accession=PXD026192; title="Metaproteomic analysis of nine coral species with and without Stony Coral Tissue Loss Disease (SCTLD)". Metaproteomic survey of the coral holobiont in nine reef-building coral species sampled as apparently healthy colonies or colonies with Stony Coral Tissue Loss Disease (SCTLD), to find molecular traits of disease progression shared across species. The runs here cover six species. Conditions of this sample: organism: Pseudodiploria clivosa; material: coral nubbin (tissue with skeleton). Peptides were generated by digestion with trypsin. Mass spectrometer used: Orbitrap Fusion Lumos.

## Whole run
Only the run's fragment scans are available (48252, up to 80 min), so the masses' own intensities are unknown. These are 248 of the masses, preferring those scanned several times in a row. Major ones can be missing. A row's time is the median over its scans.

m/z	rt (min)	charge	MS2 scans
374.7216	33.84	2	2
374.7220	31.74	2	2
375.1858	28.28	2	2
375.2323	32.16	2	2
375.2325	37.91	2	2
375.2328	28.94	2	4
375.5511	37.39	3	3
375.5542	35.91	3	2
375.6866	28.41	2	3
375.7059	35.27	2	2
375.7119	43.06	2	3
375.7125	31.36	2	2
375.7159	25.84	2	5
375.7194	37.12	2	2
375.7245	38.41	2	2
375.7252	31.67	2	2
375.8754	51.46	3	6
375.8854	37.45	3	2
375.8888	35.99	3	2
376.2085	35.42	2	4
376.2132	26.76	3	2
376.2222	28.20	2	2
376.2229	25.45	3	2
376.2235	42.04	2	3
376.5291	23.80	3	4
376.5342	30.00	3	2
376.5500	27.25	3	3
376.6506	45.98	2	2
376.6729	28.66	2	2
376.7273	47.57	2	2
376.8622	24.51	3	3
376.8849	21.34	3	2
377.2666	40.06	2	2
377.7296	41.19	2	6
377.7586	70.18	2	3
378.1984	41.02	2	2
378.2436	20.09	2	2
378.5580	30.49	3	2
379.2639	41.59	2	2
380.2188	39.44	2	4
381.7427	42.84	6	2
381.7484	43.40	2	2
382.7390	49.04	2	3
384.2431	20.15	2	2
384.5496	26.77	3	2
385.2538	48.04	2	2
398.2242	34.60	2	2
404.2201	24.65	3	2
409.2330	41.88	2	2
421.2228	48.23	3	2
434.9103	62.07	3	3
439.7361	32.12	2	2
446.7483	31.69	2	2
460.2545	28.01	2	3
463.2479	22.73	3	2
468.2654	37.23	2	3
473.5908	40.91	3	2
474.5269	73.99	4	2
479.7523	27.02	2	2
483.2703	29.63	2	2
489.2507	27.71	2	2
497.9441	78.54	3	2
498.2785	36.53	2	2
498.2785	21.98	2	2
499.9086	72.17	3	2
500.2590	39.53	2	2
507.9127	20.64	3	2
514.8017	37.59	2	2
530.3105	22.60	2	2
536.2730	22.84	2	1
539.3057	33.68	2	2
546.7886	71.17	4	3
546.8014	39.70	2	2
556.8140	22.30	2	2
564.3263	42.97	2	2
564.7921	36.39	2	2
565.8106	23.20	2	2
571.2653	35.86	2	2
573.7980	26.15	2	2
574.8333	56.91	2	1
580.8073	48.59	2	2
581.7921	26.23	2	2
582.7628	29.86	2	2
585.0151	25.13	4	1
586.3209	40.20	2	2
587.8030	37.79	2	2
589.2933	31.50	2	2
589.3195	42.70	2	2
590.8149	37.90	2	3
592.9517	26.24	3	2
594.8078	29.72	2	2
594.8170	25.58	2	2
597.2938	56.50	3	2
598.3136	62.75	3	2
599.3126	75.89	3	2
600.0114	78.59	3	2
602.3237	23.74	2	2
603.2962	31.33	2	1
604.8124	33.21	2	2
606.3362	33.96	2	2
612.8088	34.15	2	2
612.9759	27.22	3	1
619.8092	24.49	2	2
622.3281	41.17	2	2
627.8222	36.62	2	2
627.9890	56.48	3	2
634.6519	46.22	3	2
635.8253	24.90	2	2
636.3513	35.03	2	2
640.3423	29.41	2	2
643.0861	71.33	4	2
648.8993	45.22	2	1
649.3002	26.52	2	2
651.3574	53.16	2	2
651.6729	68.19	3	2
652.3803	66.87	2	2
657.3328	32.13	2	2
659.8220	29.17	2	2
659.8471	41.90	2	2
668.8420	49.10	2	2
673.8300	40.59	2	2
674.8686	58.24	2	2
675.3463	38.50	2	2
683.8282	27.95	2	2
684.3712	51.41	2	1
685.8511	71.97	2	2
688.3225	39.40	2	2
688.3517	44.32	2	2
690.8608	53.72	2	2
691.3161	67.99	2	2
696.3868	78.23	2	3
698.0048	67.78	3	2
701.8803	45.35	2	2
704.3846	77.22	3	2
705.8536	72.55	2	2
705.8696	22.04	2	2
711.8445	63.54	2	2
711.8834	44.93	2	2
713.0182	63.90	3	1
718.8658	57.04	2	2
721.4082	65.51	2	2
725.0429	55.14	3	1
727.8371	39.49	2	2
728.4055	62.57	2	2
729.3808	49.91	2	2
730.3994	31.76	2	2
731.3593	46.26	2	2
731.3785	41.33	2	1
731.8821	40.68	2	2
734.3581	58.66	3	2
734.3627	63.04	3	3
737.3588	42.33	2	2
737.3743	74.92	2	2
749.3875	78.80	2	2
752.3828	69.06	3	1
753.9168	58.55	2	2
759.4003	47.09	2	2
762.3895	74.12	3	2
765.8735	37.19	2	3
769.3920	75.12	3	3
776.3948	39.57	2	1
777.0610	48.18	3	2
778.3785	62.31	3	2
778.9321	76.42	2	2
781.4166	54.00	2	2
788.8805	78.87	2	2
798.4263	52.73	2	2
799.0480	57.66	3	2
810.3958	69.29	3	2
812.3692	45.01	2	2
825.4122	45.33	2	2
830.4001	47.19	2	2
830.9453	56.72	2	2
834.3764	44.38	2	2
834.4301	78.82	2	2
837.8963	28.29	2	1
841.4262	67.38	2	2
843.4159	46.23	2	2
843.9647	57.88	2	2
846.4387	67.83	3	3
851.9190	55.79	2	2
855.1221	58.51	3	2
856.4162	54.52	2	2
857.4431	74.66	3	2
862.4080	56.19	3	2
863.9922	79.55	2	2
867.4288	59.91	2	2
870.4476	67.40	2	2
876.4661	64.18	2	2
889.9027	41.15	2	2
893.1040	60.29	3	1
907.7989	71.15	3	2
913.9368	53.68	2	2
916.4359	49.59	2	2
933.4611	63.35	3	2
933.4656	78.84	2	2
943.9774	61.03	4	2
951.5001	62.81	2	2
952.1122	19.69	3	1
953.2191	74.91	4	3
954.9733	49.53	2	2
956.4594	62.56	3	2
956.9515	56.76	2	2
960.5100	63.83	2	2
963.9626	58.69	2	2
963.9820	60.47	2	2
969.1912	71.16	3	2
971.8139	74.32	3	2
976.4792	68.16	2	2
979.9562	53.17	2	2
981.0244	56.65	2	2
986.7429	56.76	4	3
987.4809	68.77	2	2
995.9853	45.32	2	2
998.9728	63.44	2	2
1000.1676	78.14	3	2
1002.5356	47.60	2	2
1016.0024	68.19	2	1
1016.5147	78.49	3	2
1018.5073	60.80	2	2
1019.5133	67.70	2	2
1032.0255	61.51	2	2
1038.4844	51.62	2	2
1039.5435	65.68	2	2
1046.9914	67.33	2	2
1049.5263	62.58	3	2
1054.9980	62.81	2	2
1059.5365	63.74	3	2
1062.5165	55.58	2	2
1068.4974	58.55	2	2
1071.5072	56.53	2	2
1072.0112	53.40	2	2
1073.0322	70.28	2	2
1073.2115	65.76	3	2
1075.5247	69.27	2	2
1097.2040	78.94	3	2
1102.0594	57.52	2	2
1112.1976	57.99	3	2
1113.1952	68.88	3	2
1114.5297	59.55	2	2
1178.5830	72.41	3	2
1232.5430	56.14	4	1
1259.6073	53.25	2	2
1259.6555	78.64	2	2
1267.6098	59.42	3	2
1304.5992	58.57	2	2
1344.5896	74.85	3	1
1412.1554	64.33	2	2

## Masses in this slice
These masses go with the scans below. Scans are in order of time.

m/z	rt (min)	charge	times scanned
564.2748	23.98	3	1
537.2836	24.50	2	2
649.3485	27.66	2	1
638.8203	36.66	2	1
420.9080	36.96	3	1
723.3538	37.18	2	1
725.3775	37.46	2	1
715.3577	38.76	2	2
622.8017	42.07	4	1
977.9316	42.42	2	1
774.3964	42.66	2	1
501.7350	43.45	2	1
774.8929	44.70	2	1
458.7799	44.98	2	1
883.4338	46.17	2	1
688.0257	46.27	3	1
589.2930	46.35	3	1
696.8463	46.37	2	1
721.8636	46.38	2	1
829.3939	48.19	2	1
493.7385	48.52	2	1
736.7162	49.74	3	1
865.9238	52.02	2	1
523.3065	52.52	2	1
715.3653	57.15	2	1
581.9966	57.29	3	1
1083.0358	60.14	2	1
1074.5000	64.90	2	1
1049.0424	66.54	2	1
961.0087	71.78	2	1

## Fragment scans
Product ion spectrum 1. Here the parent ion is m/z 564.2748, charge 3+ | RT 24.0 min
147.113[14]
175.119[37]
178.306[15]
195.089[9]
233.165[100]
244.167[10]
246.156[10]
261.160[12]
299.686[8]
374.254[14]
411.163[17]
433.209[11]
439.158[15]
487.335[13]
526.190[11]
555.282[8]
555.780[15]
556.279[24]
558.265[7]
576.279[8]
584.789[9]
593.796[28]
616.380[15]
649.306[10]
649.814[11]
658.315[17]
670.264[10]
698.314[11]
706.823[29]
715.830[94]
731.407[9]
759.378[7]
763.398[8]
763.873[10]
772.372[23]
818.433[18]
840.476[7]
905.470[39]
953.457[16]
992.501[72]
Matches:
  FIDEGHSSSDEIKAR | firm
Peak assignments: 175.119 (y(1)+), 195.089 (internal GH), 233.165 (a(2)+), 246.156 (y(2)+), 261.160 (b(2)+), 299.686 (y(5)-H2O++), 374.254 (y(3)+), 411.163 (internal EGHS), 439.158 (internal DEGH), 487.335 (y(4)+), 556.279 (y(10)-H2O++), 558.265 (prec-H2O+++), 584.789 (y(11)-H2O++), 593.796 (y(11)++), 616.380 (y(5)+), 649.306 (y(12)-H2O++), 658.315 (y(12)++), 706.823 (y(13)-H2O++), 715.830 (y(13)++), 731.407 (y(6)+), 772.372 (y(14)++), 818.433 (y(7)+), 905.470 (y(8)+), 992.501 (y(9)+)

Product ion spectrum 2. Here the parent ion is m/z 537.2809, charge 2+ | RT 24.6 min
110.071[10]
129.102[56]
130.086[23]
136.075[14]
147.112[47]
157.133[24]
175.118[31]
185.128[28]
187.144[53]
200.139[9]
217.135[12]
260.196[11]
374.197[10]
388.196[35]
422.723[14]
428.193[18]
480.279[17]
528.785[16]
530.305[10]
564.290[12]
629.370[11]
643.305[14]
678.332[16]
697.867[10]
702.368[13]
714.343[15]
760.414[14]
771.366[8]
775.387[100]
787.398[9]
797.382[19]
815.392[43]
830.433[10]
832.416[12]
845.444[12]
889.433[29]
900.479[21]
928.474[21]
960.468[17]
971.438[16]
Matches:
  LANPNNQFR | firm
Peak assignments: 157.133 (a(2)+), 175.118 (y(1)+), 185.128 (b(2)+), 388.196 (y(6)++), 564.290 (y(4)+), 678.332 (y(5)+), 775.387 (y(6)+), 889.433 (y(7)+), 960.468 (y(8)+)

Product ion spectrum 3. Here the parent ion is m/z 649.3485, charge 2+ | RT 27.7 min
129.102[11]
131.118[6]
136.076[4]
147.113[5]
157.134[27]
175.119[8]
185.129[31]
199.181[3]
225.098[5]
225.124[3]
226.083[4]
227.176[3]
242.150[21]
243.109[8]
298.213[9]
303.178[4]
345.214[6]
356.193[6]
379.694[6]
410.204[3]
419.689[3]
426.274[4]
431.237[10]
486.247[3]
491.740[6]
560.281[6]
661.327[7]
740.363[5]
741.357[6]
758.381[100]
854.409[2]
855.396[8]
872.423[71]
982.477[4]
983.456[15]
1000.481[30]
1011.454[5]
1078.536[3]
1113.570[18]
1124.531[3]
Matches: none found

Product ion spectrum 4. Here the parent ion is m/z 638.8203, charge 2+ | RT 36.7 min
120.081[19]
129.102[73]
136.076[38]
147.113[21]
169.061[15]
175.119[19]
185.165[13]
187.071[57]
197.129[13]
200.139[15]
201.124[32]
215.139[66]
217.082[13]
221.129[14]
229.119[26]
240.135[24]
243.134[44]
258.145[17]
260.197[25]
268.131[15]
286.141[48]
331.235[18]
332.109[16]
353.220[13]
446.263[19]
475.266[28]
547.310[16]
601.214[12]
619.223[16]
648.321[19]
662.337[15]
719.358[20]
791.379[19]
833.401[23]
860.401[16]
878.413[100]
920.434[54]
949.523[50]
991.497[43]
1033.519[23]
Matches:
  EGVISEDTDAKL | firm
Peak assignments: 169.061 (b(2)-H2O+), 187.071 (b(2)+), 258.145 (a(3)+), 260.197 (y(2)+), 268.131 (b(3)-H2O+), 286.141 (b(3)+), 331.235 (y(3)+), 332.109 (internal SED), 446.263 (y(4)+), 547.310 (y(5)+), 662.337 (y(6)+), 791.379 (y(7)+), 860.401 (y(8)-H2O+), 878.413 (y(8)+), 991.497 (y(9)+)

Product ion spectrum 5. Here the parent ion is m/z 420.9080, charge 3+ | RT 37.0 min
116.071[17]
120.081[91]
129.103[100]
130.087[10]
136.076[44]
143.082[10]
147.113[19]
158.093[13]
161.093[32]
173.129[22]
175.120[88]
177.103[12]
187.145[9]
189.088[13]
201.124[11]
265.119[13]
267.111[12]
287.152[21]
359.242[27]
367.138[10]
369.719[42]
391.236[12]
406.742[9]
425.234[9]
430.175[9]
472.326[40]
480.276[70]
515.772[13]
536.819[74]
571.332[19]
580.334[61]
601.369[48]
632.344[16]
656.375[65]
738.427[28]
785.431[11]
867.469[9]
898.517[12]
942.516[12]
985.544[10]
Matches:
  TSIFRPGVLDR | firm
Peak assignments: 120.081 (imm. F), 158.093 (y(1)-NH3+), 161.093 (a(2)+), 173.129 (internal SI-CO), 175.120 (y(1)+), 189.088 (b(2)+), 201.124 (internal SI), 406.742 (y(7)++), 480.276 (y(8)++), 536.819 (y(9)++), 571.332 (y(10)-H2O++), 580.334 (y(10)++), 656.375 (y(6)+), 942.516 (y(8)-NH3+)

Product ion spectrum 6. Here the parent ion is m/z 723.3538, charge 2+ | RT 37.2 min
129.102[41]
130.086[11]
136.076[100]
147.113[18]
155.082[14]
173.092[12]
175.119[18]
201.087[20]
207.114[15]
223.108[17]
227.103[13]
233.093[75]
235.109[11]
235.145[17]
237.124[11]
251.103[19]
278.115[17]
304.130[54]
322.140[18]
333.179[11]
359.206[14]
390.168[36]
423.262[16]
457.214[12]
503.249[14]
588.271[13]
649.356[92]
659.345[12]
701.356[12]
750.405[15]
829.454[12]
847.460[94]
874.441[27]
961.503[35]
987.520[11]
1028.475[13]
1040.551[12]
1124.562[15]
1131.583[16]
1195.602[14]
Matches:
  YSAYNPTPEYIK | firm
Peak assignments: 129.102 (y(1)-H2O+), 130.086 (y(1)-NH3+), 136.076 (imm. Y), 147.113 (y(1)+), 207.114 (internal AY-CO), 223.108 (a(2)+), 227.103 (internal PE), 233.093 (b(2)-H2O+), 235.109 (internal AY), 251.103 (b(2)+), 278.115 (internal YN), 304.130 (b(3)-H2O+), 322.140 (b(3)+), 390.168 (internal PEY), 423.262 (y(3)+), 503.249 (internal PEYI), 588.271 (internal PTPEY), 649.356 (y(5)+), 701.356 (internal PTPEYI), 750.405 (y(6)+), 829.454 (y(7)-H2O+), 847.460 (y(7)+), 961.503 (y(8)+), 1124.562 (y(9)+), 1195.602 (y(10)+)

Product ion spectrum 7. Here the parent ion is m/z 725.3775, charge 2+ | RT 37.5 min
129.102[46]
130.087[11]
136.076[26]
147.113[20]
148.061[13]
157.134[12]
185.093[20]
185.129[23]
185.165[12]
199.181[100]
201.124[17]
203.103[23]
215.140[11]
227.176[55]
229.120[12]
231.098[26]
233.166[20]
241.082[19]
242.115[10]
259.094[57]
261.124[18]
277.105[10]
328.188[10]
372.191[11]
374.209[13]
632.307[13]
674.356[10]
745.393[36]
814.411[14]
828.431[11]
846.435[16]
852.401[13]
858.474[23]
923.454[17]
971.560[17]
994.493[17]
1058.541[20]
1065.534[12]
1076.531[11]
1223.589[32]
Matches:
  ILAGDKPYITTEE | firm
Peak assignments: 136.076 (imm. Y), 148.061 (y(1)+), 157.134 (internal LA-CO), 185.093 (internal TT-H2O), 185.129 (internal LA), 199.181 (a(2)+), 203.103 (internal TT), 215.140 (internal IT), 227.176 (b(2)+), 231.098 (internal TE), 259.094 (y(2)-H2O+), 261.124 (internal PY), 277.105 (y(2)+), 372.191 (internal AGDK), 374.209 (internal PYI), 852.401 (y(7)+), 858.474 (b(8)+), 971.560 (b(9)+), 1223.589 (y(11)+)

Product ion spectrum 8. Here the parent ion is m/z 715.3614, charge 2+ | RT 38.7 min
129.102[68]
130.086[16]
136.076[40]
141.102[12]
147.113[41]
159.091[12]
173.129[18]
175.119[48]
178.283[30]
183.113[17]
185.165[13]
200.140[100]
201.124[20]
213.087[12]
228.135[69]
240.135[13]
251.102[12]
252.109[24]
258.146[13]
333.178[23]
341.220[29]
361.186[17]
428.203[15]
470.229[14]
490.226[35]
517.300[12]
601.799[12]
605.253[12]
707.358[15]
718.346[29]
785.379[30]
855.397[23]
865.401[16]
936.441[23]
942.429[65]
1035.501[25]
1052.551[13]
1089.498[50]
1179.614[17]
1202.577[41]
Matches:
  NILFSHLDEGER | firm
Peak assignments: 175.119 (y(1)+), 200.140 (a(2)+), 228.135 (b(2)+), 341.220 (b(3)+), 361.186 (y(3)+), 428.203 (y(7)++), 490.226 (y(4)+), 601.799 (y(10)++), 605.253 (y(5)+), 855.397 (y(7)+), 942.429 (y(8)+), 1089.498 (y(9)+), 1202.577 (y(10)+)

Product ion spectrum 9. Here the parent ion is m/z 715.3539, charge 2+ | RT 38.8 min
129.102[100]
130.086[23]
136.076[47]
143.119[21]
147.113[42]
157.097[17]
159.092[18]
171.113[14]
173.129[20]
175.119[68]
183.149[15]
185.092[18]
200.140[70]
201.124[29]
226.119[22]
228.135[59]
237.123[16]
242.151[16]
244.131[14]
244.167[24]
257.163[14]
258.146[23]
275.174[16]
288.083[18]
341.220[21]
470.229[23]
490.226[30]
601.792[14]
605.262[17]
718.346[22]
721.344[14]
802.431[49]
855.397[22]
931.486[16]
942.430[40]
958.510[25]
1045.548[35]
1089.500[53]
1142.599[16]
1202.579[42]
Same precursor as scan 8 and at about the same time. Shared peaks include scan 8's y(1)+, y(4)+, y(5)+, y(7)+, y(8)+, y(9)+, y(10)+ and y(10)++.
Matches:
  NILFSHLDEGER | good
Peak assignments: 175.119 (y(1)+), 200.140 (a(2)+), 228.135 (b(2)+), 341.220 (b(3)+), 490.226 (y(4)+), 601.792 (y(10)++), 605.262 (y(5)+), 718.346 (y(6)+), 855.397 (y(7)+), 942.430 (y(8)+), 1089.500 (y(9)+), 1202.579 (y(10)+)

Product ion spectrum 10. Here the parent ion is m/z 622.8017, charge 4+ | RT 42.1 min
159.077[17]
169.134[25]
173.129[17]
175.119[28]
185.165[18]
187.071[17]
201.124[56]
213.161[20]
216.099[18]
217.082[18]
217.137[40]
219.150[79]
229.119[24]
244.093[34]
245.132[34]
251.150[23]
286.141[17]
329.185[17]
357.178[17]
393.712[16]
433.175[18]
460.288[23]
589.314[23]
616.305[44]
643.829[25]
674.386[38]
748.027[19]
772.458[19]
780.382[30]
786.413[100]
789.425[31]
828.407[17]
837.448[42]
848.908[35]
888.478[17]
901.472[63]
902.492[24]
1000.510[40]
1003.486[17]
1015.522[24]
Matches:
  FVDGLM(ox)IHSGEPTNHYVD(me)TAVR | speculative
Peak assignments: 175.119 (y(1)+), 219.150 (a(2)+), 286.141 (internal DGL), 329.185 (y(6)-NH3++), 433.175 (internal DGLM(ox)), 643.829 (y(11)++), 674.386 (y(6)+), 748.027 (y(20)+++), 780.382 (y(14)++), 837.448 (y(7)+), 848.908 (y(15)++)

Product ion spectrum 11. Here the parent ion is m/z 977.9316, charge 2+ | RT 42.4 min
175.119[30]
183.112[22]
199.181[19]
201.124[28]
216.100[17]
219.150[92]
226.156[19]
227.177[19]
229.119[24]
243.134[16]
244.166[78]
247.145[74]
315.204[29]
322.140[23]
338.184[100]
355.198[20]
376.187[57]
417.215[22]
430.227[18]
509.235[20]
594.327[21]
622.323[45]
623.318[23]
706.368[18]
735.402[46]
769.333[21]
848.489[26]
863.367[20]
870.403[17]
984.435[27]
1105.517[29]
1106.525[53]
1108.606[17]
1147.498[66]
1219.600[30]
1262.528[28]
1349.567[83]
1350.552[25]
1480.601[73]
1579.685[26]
Matches:
  FVEVMSDYNTTQSDYR | firm
Peak assignments: 175.119 (y(1)+), 201.124 (internal VE-CO), 216.100 (internal NT), 219.150 (a(2)+), 229.119 (internal VE), 247.145 (b(2)+), 338.184 (y(2)+), 376.187 (b(3)+), 870.403 (y(7)+), 984.435 (y(8)+), 1147.498 (y(9)+), 1262.528 (y(10)+), 1349.567 (y(11)+), 1480.601 (y(12)+), 1579.685 (y(13)+)

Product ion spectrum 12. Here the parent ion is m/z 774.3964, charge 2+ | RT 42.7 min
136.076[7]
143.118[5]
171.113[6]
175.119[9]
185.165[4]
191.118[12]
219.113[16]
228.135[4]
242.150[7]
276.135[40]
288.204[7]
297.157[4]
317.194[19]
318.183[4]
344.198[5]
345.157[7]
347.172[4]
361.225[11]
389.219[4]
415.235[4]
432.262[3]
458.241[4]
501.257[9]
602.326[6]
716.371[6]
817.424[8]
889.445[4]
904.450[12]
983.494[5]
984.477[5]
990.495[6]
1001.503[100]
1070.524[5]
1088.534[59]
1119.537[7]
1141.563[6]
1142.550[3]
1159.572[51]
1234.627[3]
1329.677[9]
Matches:
  AFGLASPSTNGLDAAR | firm
Peak assignments: 143.118 (internal GL-CO), 171.113 (internal GL), 175.119 (y(1)+), 191.118 (a(2)+), 219.113 (b(2)+), 242.150 (internal GLA), 276.135 (b(3)+), 317.194 (y(3)+), 318.183 (internal FGL), 361.225 (a(4)+), 389.219 (b(4)+), 501.257 (y(10)++), 602.326 (y(6)+), 716.371 (y(7)+), 817.424 (y(8)+), 904.450 (y(9)+), 983.494 (y(10)-H2O+), 984.477 (y(10)-NH3+), 1001.503 (y(10)+), 1070.524 (y(11)-H2O+), 1088.534 (y(11)+), 1141.563 (y(12)-H2O+), 1142.550 (y(12)-NH3+), 1159.572 (y(12)+), 1329.677 (y(14)+)

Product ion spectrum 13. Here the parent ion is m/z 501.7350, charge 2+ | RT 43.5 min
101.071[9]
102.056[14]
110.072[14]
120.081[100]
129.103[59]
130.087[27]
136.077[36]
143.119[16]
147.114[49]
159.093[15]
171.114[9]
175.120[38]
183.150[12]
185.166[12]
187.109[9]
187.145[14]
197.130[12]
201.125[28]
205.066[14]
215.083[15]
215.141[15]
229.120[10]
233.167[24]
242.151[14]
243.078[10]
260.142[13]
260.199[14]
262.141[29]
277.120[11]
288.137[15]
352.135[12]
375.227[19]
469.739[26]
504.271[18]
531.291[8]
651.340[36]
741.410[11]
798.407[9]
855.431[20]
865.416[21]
Matches:
  M(ox)GFFELDK | firm
Peak assignments: 102.056 (imm. E), 120.081 (imm. F), 129.103 (y(1)-H2O+), 130.087 (y(1)-NH3+), 147.114 (y(1)+), 205.066 (b(2)+), 262.141 (y(2)+), 288.137 (b(3)-CH4SO+), 352.135 (b(3)+), 375.227 (y(3)+), 469.739 (prec-CH4SO++), 504.271 (y(4)+), 651.340 (y(5)+), 798.407 (y(6)+), 855.431 (y(7)+)

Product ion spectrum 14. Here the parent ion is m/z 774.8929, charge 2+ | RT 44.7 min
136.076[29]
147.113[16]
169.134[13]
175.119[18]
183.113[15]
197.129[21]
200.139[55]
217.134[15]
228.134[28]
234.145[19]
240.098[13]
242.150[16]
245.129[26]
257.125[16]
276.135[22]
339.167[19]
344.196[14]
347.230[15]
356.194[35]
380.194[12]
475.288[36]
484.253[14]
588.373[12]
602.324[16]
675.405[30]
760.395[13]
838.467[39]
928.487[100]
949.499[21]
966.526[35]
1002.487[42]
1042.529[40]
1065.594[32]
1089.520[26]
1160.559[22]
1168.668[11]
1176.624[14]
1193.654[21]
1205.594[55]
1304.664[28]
Relative to scan 12, the neutral mass is about 0.99 Da heavier. The peaks in common include that scan's b(3)+, y(1)+ and y(6)+. Shifted by that mass: scan 12's y(10)+ to 1002.487, y(11)+ to 1089.520, y(12)+ to 1160.559.
Matches:
  AFGLASPSTN(deam)GLDAAR | fair
Peak assignments: 175.119 (y(1)+), 276.135 (b(3)+), 602.324 (y(6)+), 1002.487 (y(10)+), 1089.520 (y(11)+), 1160.559 (y(12)+)

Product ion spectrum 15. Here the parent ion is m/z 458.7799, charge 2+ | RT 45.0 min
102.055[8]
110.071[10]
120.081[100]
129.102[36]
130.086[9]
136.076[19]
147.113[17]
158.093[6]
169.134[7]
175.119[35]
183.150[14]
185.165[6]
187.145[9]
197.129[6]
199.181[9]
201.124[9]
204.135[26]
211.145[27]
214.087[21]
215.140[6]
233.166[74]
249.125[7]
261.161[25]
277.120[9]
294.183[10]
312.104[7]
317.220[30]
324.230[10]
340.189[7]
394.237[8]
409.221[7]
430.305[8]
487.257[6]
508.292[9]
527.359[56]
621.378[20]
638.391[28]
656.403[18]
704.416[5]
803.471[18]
Matches:
  LFEPLIGK | firm
Peak assignments: 102.055 (imm. E), 120.081 (imm. F), 129.102 (y(1)-H2O+), 130.086 (y(1)-NH3+), 147.113 (y(1)+), 183.150 (internal PL-CO), 204.135 (y(2)+), 211.145 (internal PL), 233.166 (a(2)+), 249.125 (internal FE-CO), 261.161 (b(2)+), 277.120 (internal FE), 317.220 (y(3)+), 324.230 (internal PLI), 340.189 (internal EPL), 430.305 (y(4)+), 487.257 (b(4)+), 527.359 (y(5)+), 638.391 (y(6)-H2O+), 656.403 (y(6)+), 803.471 (y(7)+)

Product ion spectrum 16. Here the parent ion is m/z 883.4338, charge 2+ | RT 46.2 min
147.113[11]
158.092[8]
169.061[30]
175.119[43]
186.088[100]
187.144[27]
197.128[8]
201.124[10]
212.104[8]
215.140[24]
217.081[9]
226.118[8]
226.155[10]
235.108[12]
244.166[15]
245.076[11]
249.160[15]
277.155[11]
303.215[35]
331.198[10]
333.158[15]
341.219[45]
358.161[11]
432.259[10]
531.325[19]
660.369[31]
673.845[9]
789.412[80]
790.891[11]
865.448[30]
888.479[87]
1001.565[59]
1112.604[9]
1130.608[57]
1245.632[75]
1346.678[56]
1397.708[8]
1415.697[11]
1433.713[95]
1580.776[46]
Matches: unidentified

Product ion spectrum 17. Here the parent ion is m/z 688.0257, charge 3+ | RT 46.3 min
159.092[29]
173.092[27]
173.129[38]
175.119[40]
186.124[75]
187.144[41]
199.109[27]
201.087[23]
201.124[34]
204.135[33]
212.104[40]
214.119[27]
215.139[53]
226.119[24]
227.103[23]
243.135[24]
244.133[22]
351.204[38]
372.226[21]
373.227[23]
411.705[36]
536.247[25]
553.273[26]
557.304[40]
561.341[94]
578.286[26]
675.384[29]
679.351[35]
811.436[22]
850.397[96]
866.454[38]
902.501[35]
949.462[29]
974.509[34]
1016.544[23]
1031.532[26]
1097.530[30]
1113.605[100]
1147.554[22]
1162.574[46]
Matches:
  ISEKDNYVPNNLNPIFGK | firm
Peak assignments: 173.129 (a(2)+), 186.124 (y(2)-H2O+), 201.124 (b(2)+), 204.135 (y(2)+), 351.204 (y(3)+), 553.273 (internal PNNLN), 557.304 (y(10)++), 561.341 (y(5)+), 675.384 (y(6)+), 850.397 (b(7)+), 902.501 (y(8)+), 949.462 (b(8)+), 1016.544 (y(9)+), 1031.532 (prec++), 1113.605 (y(10)+)

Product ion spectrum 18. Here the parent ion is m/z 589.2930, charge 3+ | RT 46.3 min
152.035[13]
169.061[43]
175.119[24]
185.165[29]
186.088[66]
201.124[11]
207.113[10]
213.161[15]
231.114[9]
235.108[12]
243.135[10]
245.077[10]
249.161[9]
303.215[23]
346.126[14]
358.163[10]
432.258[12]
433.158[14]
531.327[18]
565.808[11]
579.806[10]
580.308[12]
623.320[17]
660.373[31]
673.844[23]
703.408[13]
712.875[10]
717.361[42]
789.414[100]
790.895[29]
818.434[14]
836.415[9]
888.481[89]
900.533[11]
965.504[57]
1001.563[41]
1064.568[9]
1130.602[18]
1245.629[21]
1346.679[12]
Matches: no peptide assigned

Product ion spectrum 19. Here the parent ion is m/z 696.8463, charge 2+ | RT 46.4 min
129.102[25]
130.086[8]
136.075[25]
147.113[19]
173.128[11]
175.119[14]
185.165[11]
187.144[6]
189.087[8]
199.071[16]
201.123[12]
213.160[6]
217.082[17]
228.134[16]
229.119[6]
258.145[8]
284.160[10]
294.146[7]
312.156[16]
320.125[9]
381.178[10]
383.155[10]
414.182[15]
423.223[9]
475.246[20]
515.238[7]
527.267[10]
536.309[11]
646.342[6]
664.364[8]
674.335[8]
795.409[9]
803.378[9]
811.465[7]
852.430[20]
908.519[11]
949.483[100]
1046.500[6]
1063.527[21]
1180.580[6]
Matches:
  ESLNPGMQLFEK | firm
Peak assignments: 129.102 (y(1)-H2O+), 130.086 (y(1)-NH3+), 147.113 (y(1)+), 173.128 (internal SL-CO), 189.087 (a(2)+), 199.071 (b(2)-H2O+), 201.123 (internal SL), 217.082 (b(2)+), 228.134 (internal LN), 258.145 (y(2)-H2O+), 312.156 (b(3)-H2O+), 414.182 (internal PGMQ), 423.223 (y(3)+), 475.246 (y(8)++), 527.267 (internal PGMQL), 536.309 (y(4)+), 664.364 (y(5)+), 674.335 (internal PGMQLF), 795.409 (y(6)+), 852.430 (y(7)+), 949.483 (y(8)+), 1046.500 (y(9)-NH3+), 1063.527 (y(9)+)

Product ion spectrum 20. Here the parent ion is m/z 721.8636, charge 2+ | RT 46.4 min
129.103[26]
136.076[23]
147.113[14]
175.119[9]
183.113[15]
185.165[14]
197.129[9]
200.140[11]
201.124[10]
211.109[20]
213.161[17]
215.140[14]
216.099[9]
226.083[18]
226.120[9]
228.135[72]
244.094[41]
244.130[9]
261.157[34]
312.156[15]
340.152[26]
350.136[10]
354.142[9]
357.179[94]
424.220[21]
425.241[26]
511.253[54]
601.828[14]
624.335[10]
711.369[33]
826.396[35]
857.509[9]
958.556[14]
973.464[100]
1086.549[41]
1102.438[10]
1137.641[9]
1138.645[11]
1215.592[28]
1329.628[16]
Matches:
  INEIFDSISYNK | firm
Peak assignments: 129.103 (y(1)-H2O+), 136.076 (imm. Y), 147.113 (y(1)+), 183.113 (internal SI-H2O), 200.140 (a(2)+), 201.124 (internal SI), 211.109 (b(2)-NH3+), 216.099 (internal NE-CO), 226.083 (internal NE-H2O), 228.135 (b(2)+), 244.094 (internal NE), 244.130 (y(2)-NH3+), 261.157 (y(2)+), 340.152 (b(3)-NH3+), 350.136 (internal FDS), 357.179 (b(3)+), 424.220 (y(3)+), 511.253 (y(4)+), 624.335 (y(5)+), 711.369 (y(6)+), 826.396 (y(7)+), 973.464 (y(8)+), 1086.549 (y(9)+), 1215.592 (y(10)+), 1329.628 (y(11)+)

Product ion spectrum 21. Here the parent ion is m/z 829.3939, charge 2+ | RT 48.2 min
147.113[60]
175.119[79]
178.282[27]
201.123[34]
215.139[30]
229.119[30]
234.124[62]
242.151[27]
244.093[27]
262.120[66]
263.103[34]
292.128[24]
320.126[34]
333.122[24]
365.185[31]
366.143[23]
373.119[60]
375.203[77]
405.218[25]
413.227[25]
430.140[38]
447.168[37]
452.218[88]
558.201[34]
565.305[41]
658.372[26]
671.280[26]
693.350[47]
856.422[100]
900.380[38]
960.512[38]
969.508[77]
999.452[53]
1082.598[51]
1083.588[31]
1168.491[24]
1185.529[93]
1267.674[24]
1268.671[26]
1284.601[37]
Matches:
  ENM(ox)GQIIYQLSSMK | good
Peak assignments: 147.113 (y(1)+), 201.123 (internal LS), 242.151 (internal QI), 244.093 (b(2)+), 292.128 (internal YQ), 333.122 (internal M(ox)GQ), 365.185 (y(3)+), 373.119 (b(3)-H2O+), 430.140 (b(4)-H2O+), 447.168 (internal NM(ox)GQ), 452.218 (y(4)+), 558.201 (b(5)-H2O+), 565.305 (y(5)+), 671.280 (b(6)-H2O+), 856.422 (y(7)+), 969.508 (y(8)+), 1082.598 (y(9)+), 1267.674 (y(11)+), 1268.671 (y(11)+ M+1)

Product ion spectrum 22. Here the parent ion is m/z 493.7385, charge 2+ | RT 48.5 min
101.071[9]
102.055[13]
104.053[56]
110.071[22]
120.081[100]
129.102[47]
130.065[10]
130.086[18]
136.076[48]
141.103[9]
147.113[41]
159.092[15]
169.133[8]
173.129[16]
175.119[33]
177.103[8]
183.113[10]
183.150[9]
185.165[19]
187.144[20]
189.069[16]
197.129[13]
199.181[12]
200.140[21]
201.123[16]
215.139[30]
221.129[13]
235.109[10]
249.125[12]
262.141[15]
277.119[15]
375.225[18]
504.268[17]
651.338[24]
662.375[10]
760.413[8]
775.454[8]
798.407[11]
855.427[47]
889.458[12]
Against scan 13, the neutral mass is about 15.99 Da lighter. The peaks in common include scan 13's y(1)+, y(2)+, y(3)+, y(4)+, y(5)+, y(6)+ and y(7)+. Moved by the same mass: scan 13's b(2)+ to 189.069.
Matches:
  MGFFELDK | firm
Peak assignments: 102.055 (imm. E), 104.053 (imm. M), 120.081 (imm. F), 129.102 (y(1)-H2O+), 130.086 (y(1)-NH3+), 147.113 (y(1)+), 189.069 (b(2)+), 249.125 (internal FE-CO), 262.141 (y(2)+), 277.119 (internal FE), 375.225 (y(3)+), 504.268 (y(4)+), 651.338 (y(5)+), 798.407 (y(6)+), 855.427 (y(7)+)

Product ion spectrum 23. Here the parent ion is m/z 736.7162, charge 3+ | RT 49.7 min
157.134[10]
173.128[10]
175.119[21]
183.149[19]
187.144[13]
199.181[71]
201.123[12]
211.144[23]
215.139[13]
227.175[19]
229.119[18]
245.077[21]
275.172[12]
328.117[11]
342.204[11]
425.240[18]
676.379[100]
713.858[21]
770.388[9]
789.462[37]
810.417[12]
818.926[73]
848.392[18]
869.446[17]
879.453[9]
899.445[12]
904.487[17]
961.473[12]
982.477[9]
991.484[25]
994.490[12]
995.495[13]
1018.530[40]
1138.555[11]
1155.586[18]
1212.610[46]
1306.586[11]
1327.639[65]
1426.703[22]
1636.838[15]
Matches: unknown

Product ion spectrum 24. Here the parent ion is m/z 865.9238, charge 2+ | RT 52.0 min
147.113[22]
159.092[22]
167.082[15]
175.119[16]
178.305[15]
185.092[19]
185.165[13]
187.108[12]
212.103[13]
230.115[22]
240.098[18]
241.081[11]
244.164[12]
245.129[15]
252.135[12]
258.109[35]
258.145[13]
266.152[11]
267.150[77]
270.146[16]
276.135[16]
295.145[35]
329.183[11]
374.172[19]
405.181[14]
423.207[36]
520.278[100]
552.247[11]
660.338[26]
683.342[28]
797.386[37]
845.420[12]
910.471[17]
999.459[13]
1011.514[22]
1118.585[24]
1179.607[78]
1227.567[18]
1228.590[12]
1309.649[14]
Matches:
  FFQEPATINYPFEK | firm
Peak assignments: 147.113 (y(1)+), 230.115 (internal QE-CO), 240.098 (internal QE-H2O), 245.129 (internal PF), 252.135 (internal PAT-H2O), 258.109 (internal QE), 258.145 (y(2)-H2O+), 267.150 (a(2)+), 270.146 (internal PAT), 276.135 (internal FQ), 295.145 (b(2)+), 329.183 (internal TIN), 374.172 (internal PFE), 405.181 (internal FQE), 423.207 (b(3)+), 520.278 (y(4)+), 552.247 (b(4)+), 660.338 (internal PATINY), 683.342 (y(5)+), 797.386 (y(6)+), 910.471 (y(7)+), 1011.514 (y(8)+), 1179.607 (y(10)+)

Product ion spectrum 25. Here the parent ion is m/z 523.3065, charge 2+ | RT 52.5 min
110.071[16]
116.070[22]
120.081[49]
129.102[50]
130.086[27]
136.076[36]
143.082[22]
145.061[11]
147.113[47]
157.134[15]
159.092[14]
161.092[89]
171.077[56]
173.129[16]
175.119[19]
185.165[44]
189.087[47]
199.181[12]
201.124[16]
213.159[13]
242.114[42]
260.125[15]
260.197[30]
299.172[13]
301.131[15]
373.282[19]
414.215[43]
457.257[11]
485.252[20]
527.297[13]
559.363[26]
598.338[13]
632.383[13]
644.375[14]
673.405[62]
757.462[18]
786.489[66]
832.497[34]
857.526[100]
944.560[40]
Matches:
  TSALNWLLK | firm
Peak assignments: 129.102 (y(1)-H2O+), 130.086 (y(1)-NH3+), 147.113 (y(1)+), 159.092 (imm. W), 161.092 (a(2)+), 171.077 (b(2)-H2O+), 189.087 (b(2)+), 242.114 (b(3)-H2O+), 260.125 (b(3)+), 260.197 (y(2)+), 299.172 (internal ALN), 301.131 (internal NW), 373.282 (y(3)+), 414.215 (internal LNW), 485.252 (internal ALNW), 527.297 (internal LNWL), 559.363 (y(4)+), 673.405 (y(5)+), 786.489 (y(6)+), 857.526 (y(7)+), 944.560 (y(8)+)

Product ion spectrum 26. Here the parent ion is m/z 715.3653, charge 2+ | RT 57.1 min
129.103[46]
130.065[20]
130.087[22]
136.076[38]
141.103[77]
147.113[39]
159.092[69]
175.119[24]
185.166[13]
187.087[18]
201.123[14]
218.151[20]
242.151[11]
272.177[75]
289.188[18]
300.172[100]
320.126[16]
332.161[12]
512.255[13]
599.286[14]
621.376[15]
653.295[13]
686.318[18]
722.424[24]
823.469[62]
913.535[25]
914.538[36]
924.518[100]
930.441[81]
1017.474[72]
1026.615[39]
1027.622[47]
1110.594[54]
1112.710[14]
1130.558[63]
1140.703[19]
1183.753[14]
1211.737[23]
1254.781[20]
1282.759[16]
Matches:
  IWLSPYASYAMK | firm
Peak assignments: 129.103 (y(1)-H2O+), 130.087 (y(1)-NH3+), 136.076 (imm. Y), 147.113 (y(1)+), 159.092 (imm. W), 201.123 (internal LS), 272.177 (a(2)+), 300.172 (b(2)+), 332.161 (y(3)-NH3+), 512.255 (y(4)+), 599.286 (y(5)+), 653.295 (y(6)-NH3+), 930.441 (y(8)+), 1017.474 (y(9)+), 1130.558 (y(10)+)

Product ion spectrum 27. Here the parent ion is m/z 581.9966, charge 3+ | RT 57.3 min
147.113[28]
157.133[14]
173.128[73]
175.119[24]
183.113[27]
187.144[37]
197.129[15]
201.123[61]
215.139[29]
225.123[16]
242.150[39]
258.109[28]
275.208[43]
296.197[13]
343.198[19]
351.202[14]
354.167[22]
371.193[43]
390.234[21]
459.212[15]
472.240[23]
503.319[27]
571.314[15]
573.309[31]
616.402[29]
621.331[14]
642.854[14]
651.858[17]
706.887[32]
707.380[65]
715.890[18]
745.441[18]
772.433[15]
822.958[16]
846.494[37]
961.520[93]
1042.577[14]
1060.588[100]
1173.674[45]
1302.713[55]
Matches: no confident match

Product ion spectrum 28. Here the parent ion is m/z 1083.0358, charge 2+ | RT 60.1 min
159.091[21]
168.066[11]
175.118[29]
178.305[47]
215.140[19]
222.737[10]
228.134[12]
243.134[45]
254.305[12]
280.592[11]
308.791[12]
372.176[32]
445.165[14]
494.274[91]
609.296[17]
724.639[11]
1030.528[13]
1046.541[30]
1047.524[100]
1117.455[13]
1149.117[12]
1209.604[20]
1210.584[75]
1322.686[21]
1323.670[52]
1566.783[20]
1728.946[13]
Matches:
  IEELNGWIYPNINN(deam)GVYR | firm
Peak assignments: 159.091 (imm. W), 175.118 (y(1)+), 215.140 (a(2)+), 228.134 (internal LN), 243.134 (b(2)+), 372.176 (b(3)+), 494.274 (y(4)+), 609.296 (y(5)+), 1047.524 (y(9)+), 1210.584 (y(10)+), 1323.670 (y(11)+), 1566.783 (y(13)+)

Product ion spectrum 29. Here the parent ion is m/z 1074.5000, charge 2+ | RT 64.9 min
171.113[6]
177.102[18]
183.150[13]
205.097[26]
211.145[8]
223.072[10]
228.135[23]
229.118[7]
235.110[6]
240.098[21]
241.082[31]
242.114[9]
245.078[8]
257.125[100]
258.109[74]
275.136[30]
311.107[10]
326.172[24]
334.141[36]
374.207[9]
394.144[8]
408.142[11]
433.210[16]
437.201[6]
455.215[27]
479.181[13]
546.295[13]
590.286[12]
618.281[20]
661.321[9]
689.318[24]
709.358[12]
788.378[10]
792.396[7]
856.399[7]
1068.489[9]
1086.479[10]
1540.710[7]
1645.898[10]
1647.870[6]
Matches:
  GFEVLYM(ox)TEPIDEYAVQQ | firm
Peak assignments: 177.102 (a(2)+), 205.097 (b(2)+), 257.125 (y(2)-H2O+), 258.109 (y(2)-NH3+), 275.136 (y(2)+), 326.172 (internal PID), 334.141 (b(3)+), 374.207 (y(3)+), 408.142 (internal DEY), 433.210 (b(4)+), 455.215 (internal EPID), 479.181 (internal DEYA), 546.295 (b(5)+), 618.281 (internal PIDEY), 689.318 (internal PIDEYA), 709.358 (b(6)+), 792.396 (b(7)-CH4SO+), 856.399 (b(7)+), 1068.489 (b(9)-H2O+), 1086.479 (b(9)+), 1540.710 (b(13)+)

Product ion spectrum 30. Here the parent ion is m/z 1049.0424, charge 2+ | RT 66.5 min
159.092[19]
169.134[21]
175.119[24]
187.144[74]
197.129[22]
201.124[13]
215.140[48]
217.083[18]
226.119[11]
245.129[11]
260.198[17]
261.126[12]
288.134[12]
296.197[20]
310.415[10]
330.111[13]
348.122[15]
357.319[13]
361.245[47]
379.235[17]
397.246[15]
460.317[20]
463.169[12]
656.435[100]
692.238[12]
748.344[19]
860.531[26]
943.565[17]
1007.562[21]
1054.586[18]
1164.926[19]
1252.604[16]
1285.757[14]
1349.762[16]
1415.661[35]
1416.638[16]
Matches:
  TIMDTWTLQM(ox)GFPVVTIK | good
Peak assignments: 159.092 (imm. W), 187.144 (a(2)+), 197.129 (b(2)-H2O+), 201.124 (internal VT), 215.140 (b(2)+), 217.083 (internal DT), 245.129 (internal FP), 260.198 (y(2)+), 288.134 (internal TW), 296.197 (internal PVV), 330.111 (internal MDT-H2O), 348.122 (internal MDT), 361.245 (y(3)+), 397.246 (internal PVVT), 460.317 (y(4)+), 656.435 (y(6)+), 748.344 (b(6)+), 860.531 (y(8)+), 943.565 (y(9)-CH4SO+), 1007.562 (y(9)+), 1285.757 (y(12)-CH4SO+), 1349.762 (y(12)+)

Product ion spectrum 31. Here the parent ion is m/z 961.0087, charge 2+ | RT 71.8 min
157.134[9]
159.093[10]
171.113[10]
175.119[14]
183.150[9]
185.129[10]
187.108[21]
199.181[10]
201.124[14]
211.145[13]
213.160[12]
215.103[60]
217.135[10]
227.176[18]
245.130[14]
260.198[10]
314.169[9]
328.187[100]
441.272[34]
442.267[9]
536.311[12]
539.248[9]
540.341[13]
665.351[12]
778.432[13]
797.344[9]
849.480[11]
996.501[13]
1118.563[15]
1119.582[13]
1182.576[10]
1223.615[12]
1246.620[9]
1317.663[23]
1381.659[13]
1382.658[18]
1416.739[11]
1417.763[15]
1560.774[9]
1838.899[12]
Matches:
  DVILVAQGEM(ox)ALEEFLK | fair
  DVLLVAQGEM(ox)ALEEFLK | speculative
Peak assignments, taking the likeliest candidate: 157.134 (internal AL-CO), 171.113 (internal VA), 185.129 (internal AL), 187.108 (a(2)+), 199.181 (internal IL-CO), 213.160 (internal VI), 215.103 (b(2)+), 227.176 (internal IL), 260.198 (y(2)+), 328.187 (b(3)+), 441.272 (b(4)+), 536.311 (y(4)+), 540.341 (b(5)+), 665.351 (y(5)+), 778.432 (y(6)+), 849.480 (y(7)+), 996.501 (y(8)+), 1182.576 (y(10)+), 1317.663 (y(12)-CH4SO+), 1381.659 (y(12)+), 1382.658 (y(12)+ M+1), 1416.739 (y(13)-CH4SO+)

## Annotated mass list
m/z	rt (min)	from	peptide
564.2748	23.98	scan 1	FIDEGHSSSDEIKAR
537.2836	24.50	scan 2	LANPNNQFR
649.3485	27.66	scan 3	unknown
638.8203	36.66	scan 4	EGVISEDTDAKL
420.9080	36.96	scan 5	TSIFRPGVLDR
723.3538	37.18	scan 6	YSAYNPTPEYIK
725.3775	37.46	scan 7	ILAGDKPYITTEE
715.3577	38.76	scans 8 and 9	NILFSHLDEGER
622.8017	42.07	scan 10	FVDGLM(ox)IHSGEPTNHYVD(me)TAVR (only a guess)
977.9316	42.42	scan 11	FVEVMSDYNTTQSDYR
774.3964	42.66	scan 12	AFGLASPSTNGLDAAR
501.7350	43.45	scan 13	M(ox)GFFELDK
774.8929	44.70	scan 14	AFGLASPSTN(deam)GLDAAR (uncertain)
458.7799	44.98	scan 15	LFEPLIGK
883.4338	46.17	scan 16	unknown
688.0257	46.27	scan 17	ISEKDNYVPNNLNPIFGK
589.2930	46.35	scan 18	unknown
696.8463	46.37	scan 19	ESLNPGMQLFEK
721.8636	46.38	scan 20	INEIFDSISYNK
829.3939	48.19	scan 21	ENM(ox)GQIIYQLSSMK
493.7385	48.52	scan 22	MGFFELDK
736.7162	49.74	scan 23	unknown
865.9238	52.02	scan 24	FFQEPATINYPFEK
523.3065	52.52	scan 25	TSALNWLLK
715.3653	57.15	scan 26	IWLSPYASYAMK
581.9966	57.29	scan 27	unknown
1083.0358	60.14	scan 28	IEELNGWIYPNINN(deam)GVYR
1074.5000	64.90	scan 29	GFEVLYM(ox)TEPIDEYAVQQ
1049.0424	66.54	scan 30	TIMDTWTLQM(ox)GFPVVTIK
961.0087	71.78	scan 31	DVILVAQGEM(ox)ALEEFLK (I or L uncertain)